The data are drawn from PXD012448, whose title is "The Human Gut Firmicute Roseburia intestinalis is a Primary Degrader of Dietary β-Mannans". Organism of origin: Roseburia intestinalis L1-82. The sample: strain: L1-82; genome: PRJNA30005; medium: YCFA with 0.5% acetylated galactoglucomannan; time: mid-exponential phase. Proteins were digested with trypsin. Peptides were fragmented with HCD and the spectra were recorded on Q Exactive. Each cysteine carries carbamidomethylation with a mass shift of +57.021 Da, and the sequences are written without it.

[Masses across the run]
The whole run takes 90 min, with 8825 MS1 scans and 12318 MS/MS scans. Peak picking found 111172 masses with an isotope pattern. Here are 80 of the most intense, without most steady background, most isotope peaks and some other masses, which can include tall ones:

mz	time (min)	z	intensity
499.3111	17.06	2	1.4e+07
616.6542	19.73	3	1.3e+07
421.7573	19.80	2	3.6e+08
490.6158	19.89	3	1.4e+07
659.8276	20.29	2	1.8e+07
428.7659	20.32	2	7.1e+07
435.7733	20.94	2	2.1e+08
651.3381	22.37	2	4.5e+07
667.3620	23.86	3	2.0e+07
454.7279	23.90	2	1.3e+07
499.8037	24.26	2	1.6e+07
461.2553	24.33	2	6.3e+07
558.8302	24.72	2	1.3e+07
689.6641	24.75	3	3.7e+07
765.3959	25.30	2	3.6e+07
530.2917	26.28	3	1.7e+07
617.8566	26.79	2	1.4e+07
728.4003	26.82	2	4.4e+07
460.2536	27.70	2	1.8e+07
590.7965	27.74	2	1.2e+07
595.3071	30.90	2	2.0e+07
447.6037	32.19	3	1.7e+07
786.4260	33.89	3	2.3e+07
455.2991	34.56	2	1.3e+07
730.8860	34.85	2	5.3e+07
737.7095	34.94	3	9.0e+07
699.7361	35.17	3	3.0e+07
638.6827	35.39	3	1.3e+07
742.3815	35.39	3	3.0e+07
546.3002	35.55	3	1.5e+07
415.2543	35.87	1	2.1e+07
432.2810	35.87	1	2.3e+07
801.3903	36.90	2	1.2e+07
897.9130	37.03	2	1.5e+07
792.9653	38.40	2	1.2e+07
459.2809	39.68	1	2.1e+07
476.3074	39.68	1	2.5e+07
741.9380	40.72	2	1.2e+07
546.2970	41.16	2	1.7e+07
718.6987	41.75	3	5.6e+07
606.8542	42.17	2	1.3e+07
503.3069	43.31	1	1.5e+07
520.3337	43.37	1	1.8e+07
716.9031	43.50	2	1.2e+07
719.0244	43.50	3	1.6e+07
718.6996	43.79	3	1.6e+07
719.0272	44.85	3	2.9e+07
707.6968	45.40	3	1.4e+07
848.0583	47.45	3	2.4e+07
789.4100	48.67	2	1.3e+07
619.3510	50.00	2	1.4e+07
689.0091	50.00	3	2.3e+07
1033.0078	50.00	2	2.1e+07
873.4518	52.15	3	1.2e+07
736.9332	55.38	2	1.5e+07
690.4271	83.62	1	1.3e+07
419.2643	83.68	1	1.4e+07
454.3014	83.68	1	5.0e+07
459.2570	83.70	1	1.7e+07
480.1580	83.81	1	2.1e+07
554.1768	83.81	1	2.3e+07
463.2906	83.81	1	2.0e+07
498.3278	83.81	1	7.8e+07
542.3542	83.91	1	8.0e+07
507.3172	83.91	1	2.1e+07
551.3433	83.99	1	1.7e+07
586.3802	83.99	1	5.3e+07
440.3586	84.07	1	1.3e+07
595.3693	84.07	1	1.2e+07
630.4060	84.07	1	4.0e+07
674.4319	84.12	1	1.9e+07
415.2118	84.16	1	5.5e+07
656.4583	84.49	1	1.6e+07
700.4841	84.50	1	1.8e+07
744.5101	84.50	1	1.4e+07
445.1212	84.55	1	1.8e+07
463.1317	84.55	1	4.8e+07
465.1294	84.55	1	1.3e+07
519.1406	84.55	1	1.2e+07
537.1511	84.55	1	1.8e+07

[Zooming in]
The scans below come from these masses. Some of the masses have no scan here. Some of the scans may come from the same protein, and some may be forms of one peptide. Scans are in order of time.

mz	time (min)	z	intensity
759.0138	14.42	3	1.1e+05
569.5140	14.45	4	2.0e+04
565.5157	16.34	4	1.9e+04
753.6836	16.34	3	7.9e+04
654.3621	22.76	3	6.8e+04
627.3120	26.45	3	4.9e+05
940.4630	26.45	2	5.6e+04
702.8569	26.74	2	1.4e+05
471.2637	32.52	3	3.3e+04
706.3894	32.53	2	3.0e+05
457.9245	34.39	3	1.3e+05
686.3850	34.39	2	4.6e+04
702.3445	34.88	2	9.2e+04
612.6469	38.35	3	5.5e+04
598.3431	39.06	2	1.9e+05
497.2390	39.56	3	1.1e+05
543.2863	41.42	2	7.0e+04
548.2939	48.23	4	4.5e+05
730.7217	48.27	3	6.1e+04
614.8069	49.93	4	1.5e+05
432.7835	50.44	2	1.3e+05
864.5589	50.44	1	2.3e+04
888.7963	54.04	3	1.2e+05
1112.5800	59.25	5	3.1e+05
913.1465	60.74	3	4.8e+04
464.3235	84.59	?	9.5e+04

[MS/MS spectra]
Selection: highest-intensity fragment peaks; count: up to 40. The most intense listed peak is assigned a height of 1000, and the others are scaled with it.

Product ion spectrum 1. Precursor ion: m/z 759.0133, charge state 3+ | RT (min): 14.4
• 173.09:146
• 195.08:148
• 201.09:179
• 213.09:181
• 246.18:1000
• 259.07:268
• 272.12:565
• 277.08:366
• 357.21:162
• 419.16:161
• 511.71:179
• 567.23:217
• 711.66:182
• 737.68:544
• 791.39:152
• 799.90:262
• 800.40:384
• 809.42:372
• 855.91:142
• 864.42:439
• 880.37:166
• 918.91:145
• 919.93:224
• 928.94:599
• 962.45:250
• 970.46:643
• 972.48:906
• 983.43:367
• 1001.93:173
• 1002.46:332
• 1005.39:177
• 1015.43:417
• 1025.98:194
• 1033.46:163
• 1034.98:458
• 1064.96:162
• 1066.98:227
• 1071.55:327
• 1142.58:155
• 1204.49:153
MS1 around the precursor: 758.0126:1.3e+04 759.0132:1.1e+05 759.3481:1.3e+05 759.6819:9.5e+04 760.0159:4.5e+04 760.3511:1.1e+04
Fragment annotation: 246.18: y2, 809.42: y6, 972.48: y7, 1071.55: y8, 1142.58: y9, 799.90: y13 2+, 864.42: y14 2+, 928.94: y15 2+, 1002.46: y16 2+, 1066.98: y17 2+, 711.66: y17 3+, 272.12: b3, 419.16: b4, 1005.39: b9, 567.23: b10 2+, 1204.49: b11, 1015.43: b17 2+, 1064.96: b18 2+, 357.21: y3-H2O, 855.91: y14-NH3 2+, 919.93: y15-H2O 2+, 970.46: y16-CH4SO 2+, 1034.98: y17-CH4SO 2+, 737.68: prec-CH4SO 3+, 173.09: int AE-CO, 201.09: int AE, 259.07: int EM(+15.99)-H2O, 277.08: int EM(+15.99), 800.40: y13 2+ 13C
Proposed peptide: AAEM(+15.99)EEGRDQAVYYRDEVK - secure
Protein: Glutamate--ammonia ligase, catalytic domain protein (glnA, C7G5D7)

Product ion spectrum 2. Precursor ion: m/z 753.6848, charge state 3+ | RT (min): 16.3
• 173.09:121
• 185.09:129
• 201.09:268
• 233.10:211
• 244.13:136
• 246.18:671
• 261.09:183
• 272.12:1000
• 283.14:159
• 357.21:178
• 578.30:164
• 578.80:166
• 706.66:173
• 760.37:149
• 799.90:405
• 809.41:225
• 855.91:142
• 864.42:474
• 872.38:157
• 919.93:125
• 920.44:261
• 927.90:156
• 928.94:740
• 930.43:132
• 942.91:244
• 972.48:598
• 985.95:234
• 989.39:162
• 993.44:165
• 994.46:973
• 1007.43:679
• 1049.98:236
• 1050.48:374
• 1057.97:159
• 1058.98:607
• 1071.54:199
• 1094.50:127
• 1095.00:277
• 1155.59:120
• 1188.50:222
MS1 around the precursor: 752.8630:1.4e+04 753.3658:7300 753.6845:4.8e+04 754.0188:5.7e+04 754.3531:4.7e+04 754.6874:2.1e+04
Compared with scan 1, the neutral mass is about 15.99 Da lighter. Recurring here: scan 1's b3, y2, y6, y7, y8, y13 2+, y14 2+ and y15 2+. Shifted by that mass, divided by the ion's charge: that scan's b9 to 989.39, b11 to 1188.50, b17 2+ to 1007.43, y16 2+ to 994.46, y17 2+ to 1058.98.
Fragment annotation: 246.18: y2, 809.41: y6, 972.48: y7, 1071.54: y8, 799.90: y13 2+, 864.42: y14 2+, 928.94: y15 2+, 994.46: y16 2+, 1058.98: y17 2+, 1094.50: y18 2+, 272.12: b3, 989.39: b9, 1188.50: b11, 942.91: b16 2+, 1007.43: b17 2+, 357.21: y3-H2O, 855.91: y14-NH3 2+, 919.93: y15-H2O 2+, 985.95: y16-NH3 2+, 1049.98: y17-H2O 2+, 1050.48: y17-NH3 2+, 244.13: a3, 173.09: int AE-CO, 201.09: int AE, 233.10: int EM-CO, 261.09: int EM, 920.44: y15-H2O 2+ 13C, 1095.00: y18 2+ 13C
Proposed peptide: AAEMEEGRDQAVYYRDEVK - secure
Protein: Glutamate--ammonia ligase, catalytic domain protein (glnA, C7G5D7)

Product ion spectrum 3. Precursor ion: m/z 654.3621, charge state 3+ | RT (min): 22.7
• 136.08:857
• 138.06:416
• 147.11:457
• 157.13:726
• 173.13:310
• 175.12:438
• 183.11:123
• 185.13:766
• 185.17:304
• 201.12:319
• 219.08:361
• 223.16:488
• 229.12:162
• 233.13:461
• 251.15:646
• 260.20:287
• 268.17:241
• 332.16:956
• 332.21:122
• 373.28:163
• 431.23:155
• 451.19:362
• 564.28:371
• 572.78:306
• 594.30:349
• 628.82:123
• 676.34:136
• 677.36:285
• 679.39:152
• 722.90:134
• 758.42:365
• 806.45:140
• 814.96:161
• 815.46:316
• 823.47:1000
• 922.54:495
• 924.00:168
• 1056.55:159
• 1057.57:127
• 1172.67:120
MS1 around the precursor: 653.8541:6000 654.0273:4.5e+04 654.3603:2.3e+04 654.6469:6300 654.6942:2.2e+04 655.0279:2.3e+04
Fragment annotation: 147.11: y1, 260.20: y2, 373.28: y3, 823.47: y7, 922.54: y8, 1172.67: y10, 679.39: y12 2+, 722.90: y13 2+, 758.42: y14 2+, 814.96: y15 2+, 924.00: y17 2+, 185.13: b2, 332.16: b3, 806.45: y7-NH3, 268.17: b3-CH4SO, 157.13: a2, 201.12: int DL-CO, 219.08: int AM(+15.99), 223.16: int HI-CO, 229.12: int DL, 251.15: int HI, 451.19: int PTHD, 564.28: int PTHDL, 677.36: int PTHDLI, 815.46: y15 2+ 13C
Proposed peptide: IAM(+15.99)IASQGHIVPTHDLIK as its M+1 isotope - secure
Protein: Methionine aminopeptidase (map, C7G8Q5)

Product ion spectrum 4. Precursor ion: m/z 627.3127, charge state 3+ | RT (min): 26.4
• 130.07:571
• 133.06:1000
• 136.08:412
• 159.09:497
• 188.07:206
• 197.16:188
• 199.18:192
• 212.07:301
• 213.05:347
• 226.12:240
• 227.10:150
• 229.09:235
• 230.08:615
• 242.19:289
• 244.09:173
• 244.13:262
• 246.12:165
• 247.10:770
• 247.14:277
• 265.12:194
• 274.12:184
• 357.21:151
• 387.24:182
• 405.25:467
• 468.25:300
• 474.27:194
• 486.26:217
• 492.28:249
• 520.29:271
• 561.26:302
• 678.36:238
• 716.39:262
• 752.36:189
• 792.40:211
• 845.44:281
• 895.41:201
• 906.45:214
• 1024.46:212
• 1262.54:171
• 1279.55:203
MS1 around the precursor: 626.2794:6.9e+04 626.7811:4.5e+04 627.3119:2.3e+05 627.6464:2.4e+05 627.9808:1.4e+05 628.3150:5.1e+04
Fragment annotation: 133.06: y1, 247.10: y2, 716.39: y6, 845.44: y7, 242.19: b2, 405.25: b3, 492.28: b4, 678.36: b5, 792.40: b6, 906.45: b7, 1279.55: b10, 229.09: y2-H2O, 230.08: y2-NH3, 387.24: b3-H2O, 474.27: b4-H2O, 1262.54: b10-NH3, 752.36: b12-NH3 2+, 244.09: int NE, 244.13: int DK, 246.12: int SW-CO, 274.12: int SW, 357.21: int DKL, 486.26: int EDKL, 136.08: immonium Y, 159.09: immonium W
Proposed peptide: KLYSWNNEEDKLINN - secure
Protein: Ketol-acid reductoisomerase (NADP(+)) (ilvC, C7GFH3)

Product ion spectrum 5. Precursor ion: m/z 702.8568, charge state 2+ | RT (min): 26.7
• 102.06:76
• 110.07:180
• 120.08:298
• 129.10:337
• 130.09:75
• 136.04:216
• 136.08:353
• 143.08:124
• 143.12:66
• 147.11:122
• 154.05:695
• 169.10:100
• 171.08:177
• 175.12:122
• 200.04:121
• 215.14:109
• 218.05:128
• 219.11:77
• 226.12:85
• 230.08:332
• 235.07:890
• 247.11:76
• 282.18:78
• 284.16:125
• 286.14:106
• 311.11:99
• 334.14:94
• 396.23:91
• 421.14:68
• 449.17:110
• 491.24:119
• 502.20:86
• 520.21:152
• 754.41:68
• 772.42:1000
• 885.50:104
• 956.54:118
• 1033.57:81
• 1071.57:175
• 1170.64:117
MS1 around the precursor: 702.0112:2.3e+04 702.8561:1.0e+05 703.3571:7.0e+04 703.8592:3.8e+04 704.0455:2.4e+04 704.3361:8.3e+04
Fragment annotation: 147.11: y1, 491.24: y4, 772.42: y7, 885.50: y8, 956.54: y9, 1071.57: y10, 1170.64: y11, 235.07: b2, 334.14: b3, 449.17: b4, 520.21: b5, 129.10: y1-H2O, 130.09: y1-NH3, 754.41: y7-H2O, 171.08: b2-CH4SO, 502.20: b5-H2O, 169.10: int PA, 247.11: int M(+15.99)V, 282.18: int AIP, 286.14: int VDA, 396.23: int PALN, 102.06: immonium E
Proposed peptide: SM(+15.99)VDAIPALNTEK - secure
Protein: Glutamate--ammonia ligase, catalytic domain protein (glnA, C7G5D7)

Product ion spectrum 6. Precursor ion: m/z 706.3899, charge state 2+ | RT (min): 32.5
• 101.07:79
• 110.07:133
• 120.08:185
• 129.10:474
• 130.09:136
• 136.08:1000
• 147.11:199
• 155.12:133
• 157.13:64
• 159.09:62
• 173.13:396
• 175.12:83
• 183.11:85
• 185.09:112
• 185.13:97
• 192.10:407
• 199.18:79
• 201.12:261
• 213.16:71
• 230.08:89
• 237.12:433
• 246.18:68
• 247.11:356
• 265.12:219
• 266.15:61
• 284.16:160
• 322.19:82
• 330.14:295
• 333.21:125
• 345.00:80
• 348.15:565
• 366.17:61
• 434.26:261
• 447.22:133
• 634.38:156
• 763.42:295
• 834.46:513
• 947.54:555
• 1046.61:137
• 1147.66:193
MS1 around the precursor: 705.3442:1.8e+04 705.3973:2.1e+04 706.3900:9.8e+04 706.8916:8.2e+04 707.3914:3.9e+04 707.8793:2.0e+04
Fragment annotation: 147.11: y1, 246.18: y2, 333.21: y3, 434.26: y4, 634.38: y6, 763.42: y7, 834.46: y8, 947.54: y9, 1046.61: y10, 1147.66: y11, 265.12: b2, 366.17: b3, 129.10: y1-H2O, 130.09: y1-NH3, 247.11: b2-H2O, 348.15: b3-H2O, 447.22: b4-H2O, 237.12: a2, 157.13: int LA-CO, 173.13: int TV-CO, 183.11: int TV-H2O, 185.13: int LA, 201.12: int TV, 213.16: int VL, 136.08: immonium Y
Proposed peptide: YTTVLAESITSVK - secure
Protein: Glutamate--ammonia ligase, catalytic domain protein (glnA, C7G5D7)

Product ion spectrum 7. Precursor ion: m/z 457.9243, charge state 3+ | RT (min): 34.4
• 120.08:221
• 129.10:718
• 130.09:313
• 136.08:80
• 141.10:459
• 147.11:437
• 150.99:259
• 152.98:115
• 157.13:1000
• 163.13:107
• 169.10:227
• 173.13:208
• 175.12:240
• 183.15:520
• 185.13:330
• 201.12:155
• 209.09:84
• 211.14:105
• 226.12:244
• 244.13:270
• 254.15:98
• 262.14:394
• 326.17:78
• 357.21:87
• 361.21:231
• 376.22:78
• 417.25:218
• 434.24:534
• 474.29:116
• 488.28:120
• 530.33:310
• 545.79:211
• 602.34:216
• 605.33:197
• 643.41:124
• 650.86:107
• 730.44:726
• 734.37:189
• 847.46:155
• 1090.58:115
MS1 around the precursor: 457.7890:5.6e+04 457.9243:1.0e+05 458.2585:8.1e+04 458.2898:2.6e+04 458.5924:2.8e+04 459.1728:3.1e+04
Fragment annotation: 147.11: y1, 262.14: y2, 361.21: y3, 474.29: y4, 605.33: y5, 734.37: y6, 847.46: y7, 488.28: y8 2+, 1090.58: y9, 545.79: y9 2+, 602.34: y10 2+, 650.86: y11 2+, 434.24: y11 3+, 169.10: b2, 129.10: y1-H2O, 130.09: y1-NH3, 244.13: y2-H2O, 254.15: b5-H2O 2+, 141.10: a2, 326.17: int PID, 357.21: int IDK
Proposed peptide: APIDKLEMLVDK - secure
Protein: Glutamate--ammonia ligase, catalytic domain protein (glnA, C7G5D7)

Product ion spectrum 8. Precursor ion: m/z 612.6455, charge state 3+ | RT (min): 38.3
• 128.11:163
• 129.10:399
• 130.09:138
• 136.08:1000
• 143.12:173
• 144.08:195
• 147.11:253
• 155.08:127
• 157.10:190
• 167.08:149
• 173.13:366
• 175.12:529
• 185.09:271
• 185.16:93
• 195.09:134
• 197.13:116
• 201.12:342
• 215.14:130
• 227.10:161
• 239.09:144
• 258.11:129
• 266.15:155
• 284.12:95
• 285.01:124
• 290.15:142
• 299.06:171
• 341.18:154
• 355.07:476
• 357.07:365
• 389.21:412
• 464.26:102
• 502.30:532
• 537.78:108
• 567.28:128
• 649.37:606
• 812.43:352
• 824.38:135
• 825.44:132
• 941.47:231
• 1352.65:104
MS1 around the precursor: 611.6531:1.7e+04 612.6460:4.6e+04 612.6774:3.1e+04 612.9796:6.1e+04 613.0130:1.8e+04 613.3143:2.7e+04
Fragment annotation: 175.12: y1, 290.15: y2, 389.21: y3, 502.30: y4, 649.37: y5, 812.43: y6, 941.47: y7, 1352.65: y11, 201.12: b2, 173.13: a2, 129.10: int VG-CO, 155.08: int GP, 157.10: int VG, 167.08: int PS-H2O, 185.09: int PS, 227.10: int PE, 258.11: int EQ, 284.12: int GPE, 341.18: int PSVG, 567.28: int PSVGPE, 136.08: immonium Y
Proposed peptide: VTPSVGPEQEYFIVDR - secure
Protein: Glutamate--ammonia ligase, catalytic domain protein (glnA, C7G5D7)

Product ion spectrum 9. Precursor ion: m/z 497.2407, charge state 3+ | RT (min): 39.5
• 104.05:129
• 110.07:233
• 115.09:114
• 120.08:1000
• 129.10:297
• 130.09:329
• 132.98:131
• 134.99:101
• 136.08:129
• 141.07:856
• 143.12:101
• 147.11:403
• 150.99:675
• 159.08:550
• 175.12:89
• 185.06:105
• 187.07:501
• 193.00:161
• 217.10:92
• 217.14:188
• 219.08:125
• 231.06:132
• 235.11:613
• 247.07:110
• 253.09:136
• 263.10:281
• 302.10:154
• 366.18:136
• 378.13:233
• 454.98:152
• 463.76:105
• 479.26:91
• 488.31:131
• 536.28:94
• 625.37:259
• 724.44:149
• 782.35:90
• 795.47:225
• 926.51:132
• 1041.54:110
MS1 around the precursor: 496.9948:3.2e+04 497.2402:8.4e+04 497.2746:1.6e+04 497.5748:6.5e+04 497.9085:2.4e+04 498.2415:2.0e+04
Fragment annotation: 147.11: y1, 488.31: y4, 625.37: y5, 724.44: y6, 795.47: y7, 926.51: y8, 463.76: y8 2+, 1041.54: y9, 187.07: b2, 302.10: b3, 129.10: y1-H2O, 130.09: y1-NH3, 159.08: a2, 219.08: int DM-CO, 231.06: int DD, 235.11: int DF-CO, 247.07: int DM, 253.09: int HD, 263.10: int DF, 366.18: int HDL, 378.13: int DDF, 479.26: int HDLI, 104.05: immonium M, 110.07: immonium H, 120.08: immonium F
Proposed peptide: ADDFDMAVHDLIK - secure
Protein: Glutamate--ammonia ligase, catalytic domain protein (glnA, C7G5D7)

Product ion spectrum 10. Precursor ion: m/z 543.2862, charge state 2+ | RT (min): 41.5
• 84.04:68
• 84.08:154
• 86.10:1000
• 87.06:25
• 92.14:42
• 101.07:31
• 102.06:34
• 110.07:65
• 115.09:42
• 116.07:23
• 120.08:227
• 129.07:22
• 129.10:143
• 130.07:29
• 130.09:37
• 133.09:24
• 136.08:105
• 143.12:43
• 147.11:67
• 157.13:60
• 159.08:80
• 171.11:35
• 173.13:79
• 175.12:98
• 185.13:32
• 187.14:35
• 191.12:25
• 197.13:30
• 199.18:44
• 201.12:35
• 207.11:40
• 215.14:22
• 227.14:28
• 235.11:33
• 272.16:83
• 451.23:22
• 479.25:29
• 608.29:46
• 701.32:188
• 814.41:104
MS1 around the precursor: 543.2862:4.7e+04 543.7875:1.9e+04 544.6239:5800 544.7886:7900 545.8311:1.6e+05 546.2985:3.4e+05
Fragment annotation: 175.12: y1, 451.23: y3, 701.32: y5, 814.41: y6, 159.08: b2, 272.16: b3, 143.12: int GL-CO, 171.11: int GL, 173.13: int LS-CO, 201.12: int LS, 84.04: immonium E-H2O, 86.10: immonium L/I, 102.06: immonium E, 120.08: immonium F, 136.08: immonium Y
Proposed peptide: TGLLSYFER - secure
Protein: HAD hydrolase, family IA, variant 3 (RIL182_03616, C7GD12)

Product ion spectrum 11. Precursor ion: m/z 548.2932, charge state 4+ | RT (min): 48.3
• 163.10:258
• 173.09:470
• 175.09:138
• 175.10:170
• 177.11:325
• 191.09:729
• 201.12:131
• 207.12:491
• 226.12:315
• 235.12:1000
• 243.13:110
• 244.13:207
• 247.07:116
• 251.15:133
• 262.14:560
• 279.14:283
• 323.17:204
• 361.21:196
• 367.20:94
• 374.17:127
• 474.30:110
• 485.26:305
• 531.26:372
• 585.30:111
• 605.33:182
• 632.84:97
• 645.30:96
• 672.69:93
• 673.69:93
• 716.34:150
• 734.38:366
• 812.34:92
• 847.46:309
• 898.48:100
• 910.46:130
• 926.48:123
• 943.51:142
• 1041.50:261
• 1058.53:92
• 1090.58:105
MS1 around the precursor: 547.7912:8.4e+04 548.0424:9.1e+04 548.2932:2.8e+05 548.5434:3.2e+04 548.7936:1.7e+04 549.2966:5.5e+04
Fragment annotation: 262.14: y2, 361.21: y3, 474.30: y4, 605.33: y5, 734.38: y6, 847.46: y7, 1090.58: y9, 672.69: y17 3+, 173.09: b2, 244.13: y2-H2O, 374.17: int LEM
Proposed peptide: TAMDELRAPIDKLEMLVDK as its M+2 isotope - probable
Protein: Glutamate--ammonia ligase, catalytic domain protein (glnA, C7G5D7)

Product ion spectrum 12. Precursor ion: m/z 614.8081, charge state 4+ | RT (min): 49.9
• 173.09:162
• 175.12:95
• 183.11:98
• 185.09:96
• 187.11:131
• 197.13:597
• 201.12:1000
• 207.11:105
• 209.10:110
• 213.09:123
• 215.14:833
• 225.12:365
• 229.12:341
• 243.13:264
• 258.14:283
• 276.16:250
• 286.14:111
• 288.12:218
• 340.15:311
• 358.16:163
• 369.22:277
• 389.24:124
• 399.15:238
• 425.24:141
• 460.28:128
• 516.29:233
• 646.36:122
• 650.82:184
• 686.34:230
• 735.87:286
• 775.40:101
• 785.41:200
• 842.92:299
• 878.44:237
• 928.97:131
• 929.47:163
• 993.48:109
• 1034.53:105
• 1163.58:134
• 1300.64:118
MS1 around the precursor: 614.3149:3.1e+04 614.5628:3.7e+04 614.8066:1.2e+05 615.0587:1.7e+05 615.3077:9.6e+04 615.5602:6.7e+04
Fragment annotation: 276.16: y2, 389.24: y3, 460.28: y4, 646.36: y5, 775.40: y6, 1034.53: y8, 1163.58: y9, 1300.64: y10, 650.82: y10 2+, 686.34: y11 2+, 735.87: y12 2+, 785.41: y13 2+, 842.92: y14 2+, 878.44: y15 2+, 928.97: y16 2+, 993.48: y17 2+, 243.13: b2, 358.16: b3, 258.14: y2-H2O, 225.12: b2-H2O, 340.15: b3-H2O, 215.14: a2, 173.09: int TA, 201.12: int LD-CO, 209.10: int AH, 229.12: int LD, 286.14: int ADV, 288.12: int TAD, 929.47: y16 2+ 13C
Proposed peptide: ELDLETADVVAHEMKEWAIEK - secure
Protein: Glutamate--ammonia ligase, catalytic domain protein (glnA, C7G5D7)

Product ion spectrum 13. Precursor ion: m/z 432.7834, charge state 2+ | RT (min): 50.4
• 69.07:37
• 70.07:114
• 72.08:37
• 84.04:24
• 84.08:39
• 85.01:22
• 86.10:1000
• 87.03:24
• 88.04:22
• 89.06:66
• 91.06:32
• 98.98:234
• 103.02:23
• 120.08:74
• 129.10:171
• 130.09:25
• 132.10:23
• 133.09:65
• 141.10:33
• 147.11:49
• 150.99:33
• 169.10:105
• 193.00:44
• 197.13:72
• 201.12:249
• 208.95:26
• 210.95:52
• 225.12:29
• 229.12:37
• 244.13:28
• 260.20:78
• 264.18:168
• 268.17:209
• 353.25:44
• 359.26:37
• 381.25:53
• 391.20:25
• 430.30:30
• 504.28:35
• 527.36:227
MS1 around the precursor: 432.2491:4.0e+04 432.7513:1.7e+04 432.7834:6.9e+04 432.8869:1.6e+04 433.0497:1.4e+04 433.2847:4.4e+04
Fragment annotation: 147.11: y1, 260.20: y2, 359.26: y3, 430.30: y4, 527.36: y5, 264.18: y5 2+, 225.12: b2, 129.10: y1-H2O, 130.09: y1-NH3, 84.04: a1, 197.13: a2, 141.10: int PA-CO, 169.10: int PA, 268.17: int PAV, 381.25: int IPAV, 70.07: immonium P, 72.08: immonium V, 84.08: immonium K-NH3, 86.10: immonium L/I
Proposed peptide: (-17.03)-QIIPAVIK - secure
Protein: Glutamate--ammonia ligase, catalytic domain protein (glnA, C7G5D7)

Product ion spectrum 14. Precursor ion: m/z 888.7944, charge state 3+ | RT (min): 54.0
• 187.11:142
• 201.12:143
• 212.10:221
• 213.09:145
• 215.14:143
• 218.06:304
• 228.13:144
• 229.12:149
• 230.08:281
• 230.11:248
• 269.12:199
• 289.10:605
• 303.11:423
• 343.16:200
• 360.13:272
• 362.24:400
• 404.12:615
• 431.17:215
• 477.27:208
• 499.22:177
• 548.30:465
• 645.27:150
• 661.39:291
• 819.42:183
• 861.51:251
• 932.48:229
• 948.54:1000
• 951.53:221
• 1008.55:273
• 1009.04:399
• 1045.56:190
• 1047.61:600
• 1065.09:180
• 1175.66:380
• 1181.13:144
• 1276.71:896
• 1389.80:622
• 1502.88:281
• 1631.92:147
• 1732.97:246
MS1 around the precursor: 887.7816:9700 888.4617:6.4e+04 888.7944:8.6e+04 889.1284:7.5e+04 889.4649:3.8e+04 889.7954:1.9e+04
Fragment annotation: 362.24: y3, 477.27: y4, 548.30: y5, 661.39: y6, 861.51: y8, 948.54: y9, 1047.61: y10, 1175.66: y11, 1276.71: y12, 1389.80: y13, 1502.88: y14, 1631.92: y15, 1732.97: y16, 1181.13: y23 2+, 303.11: b3, 360.13: b4, 431.17: b5, 645.27: b7, 187.11: int VS, 201.12: int SL, 212.10: int QT-H2O, 215.14: int LT, 218.06: int CG, 228.13: int QV, 230.11: int QT, 289.10: int ACG, 343.16: int GADV, 404.12: int CGAD
Proposed peptide: AACGADVSAQTEILTQVSSLLADSKK as its M+1 isotope - secure
Protein: Glutamate--ammonia ligase, catalytic domain protein (glnA, C7G5D7)

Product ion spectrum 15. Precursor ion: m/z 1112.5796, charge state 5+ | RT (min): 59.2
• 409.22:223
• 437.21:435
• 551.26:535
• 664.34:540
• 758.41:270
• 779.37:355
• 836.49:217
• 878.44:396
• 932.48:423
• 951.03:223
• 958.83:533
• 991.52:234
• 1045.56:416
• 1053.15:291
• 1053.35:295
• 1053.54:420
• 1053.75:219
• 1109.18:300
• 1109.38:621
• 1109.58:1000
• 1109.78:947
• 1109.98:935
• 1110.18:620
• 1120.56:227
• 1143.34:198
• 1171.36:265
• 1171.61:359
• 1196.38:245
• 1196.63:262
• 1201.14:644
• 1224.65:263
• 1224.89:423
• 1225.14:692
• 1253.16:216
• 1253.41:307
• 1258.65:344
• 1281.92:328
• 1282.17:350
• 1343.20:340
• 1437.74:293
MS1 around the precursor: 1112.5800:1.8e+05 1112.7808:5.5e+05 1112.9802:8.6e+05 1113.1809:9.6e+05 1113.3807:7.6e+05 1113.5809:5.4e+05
Fragment annotation: no assignments
Proposed peptide: no reliable match

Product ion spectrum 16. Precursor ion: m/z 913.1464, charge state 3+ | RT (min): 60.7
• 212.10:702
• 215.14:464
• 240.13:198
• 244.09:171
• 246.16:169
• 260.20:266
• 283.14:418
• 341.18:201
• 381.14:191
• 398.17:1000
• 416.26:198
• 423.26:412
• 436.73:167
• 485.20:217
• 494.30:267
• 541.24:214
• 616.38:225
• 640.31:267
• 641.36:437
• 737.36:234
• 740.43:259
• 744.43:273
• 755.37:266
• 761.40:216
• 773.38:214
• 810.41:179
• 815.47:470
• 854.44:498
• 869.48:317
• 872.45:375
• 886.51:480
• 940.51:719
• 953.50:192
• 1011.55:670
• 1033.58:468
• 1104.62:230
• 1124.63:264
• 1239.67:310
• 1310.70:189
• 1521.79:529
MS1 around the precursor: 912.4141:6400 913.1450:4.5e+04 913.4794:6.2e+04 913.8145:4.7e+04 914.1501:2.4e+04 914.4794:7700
Fragment annotation: 260.20: y2, 423.26: y3, 494.30: y4, 641.36: y5, 740.43: y6, 869.48: y7, 940.51: y8, 1011.55: y9, 1124.63: y10, 1239.67: y11, 1310.70: y12, 1521.79: y14, 761.40: y14 2+, 215.14: b2, 773.38: b10, 872.45: b11, 755.37: b10-H2O, 854.44: b11-H2O, 953.50: b12-H2O, 212.10: int PN, 283.14: int PNA, 398.17: int PNAD
Proposed peptide: TIGGGGTGTAVVASSPNADLAAEVFAYIK - secure
Protein: Arabinose-binding protein (araN, C7G8R2)

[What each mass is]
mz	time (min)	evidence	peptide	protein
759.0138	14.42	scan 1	AAEM(+15.99)EEGRDQAVYYRDEVK	glnA
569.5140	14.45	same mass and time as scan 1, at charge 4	AAEM(+15.99)EEGRDQAVYYRDEVK	glnA
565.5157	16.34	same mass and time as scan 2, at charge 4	AAEMEEGRDQAVYYRDEVK	glnA
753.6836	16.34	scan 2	AAEMEEGRDQAVYYRDEVK	glnA
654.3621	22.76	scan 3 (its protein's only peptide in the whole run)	IAM(+15.99)IASQGHIVPTHDLIK as its M+1 isotope	map (rests on one peptide)
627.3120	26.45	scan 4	KLYSWNNEEDKLINN	ilvC
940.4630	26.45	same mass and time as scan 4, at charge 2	KLYSWNNEEDKLINN	ilvC
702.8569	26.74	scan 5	SM(+15.99)VDAIPALNTEK	glnA
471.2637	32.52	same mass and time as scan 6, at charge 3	YTTVLAESITSVK	glnA
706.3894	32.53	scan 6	YTTVLAESITSVK	glnA
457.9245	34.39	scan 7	APIDKLEMLVDK	glnA
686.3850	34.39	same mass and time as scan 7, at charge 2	APIDKLEMLVDK	glnA
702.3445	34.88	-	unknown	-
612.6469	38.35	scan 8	VTPSVGPEQEYFIVDR	glnA
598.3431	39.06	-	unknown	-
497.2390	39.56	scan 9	ADDFDMAVHDLIK	glnA
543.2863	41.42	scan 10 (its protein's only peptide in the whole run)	TGLLSYFER	HAD hydrolase, family IA, variant 3 (C7GD12) (rests on one peptide)
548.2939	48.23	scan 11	TAMDELRAPIDKLEMLVDK as its M+2 isotope	glnA
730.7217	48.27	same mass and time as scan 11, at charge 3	TAMDELRAPIDKLEMLVDK as its M+2 isotope	glnA
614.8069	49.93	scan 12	ELDLETADVVAHEMKEWAIEK	glnA
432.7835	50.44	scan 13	(-17.03)-QIIPAVIK	glnA
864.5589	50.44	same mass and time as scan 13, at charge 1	(-17.03)-QIIPAVIK	glnA
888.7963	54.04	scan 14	AACGADVSAQTEILTQVSSLLADSKK as its M+1 isotope	glnA
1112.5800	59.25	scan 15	unknown	-
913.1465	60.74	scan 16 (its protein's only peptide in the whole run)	TIGGGGTGTAVVASSPNADLAAEVFAYIK	araN (rests on one peptide)
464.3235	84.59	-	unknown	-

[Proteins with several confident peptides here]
- Scans 1, 2, 5, 6, 7, 8, 9, 11, 12, 13 and 14: 10 peptides of Glutamate--ammonia ligase, catalytic domain protein (glnA, C7G5D7). These scans cover residues 44-64, 196-211, 493-505, 539-551, 596-642 and 654-691 of its 706 residues.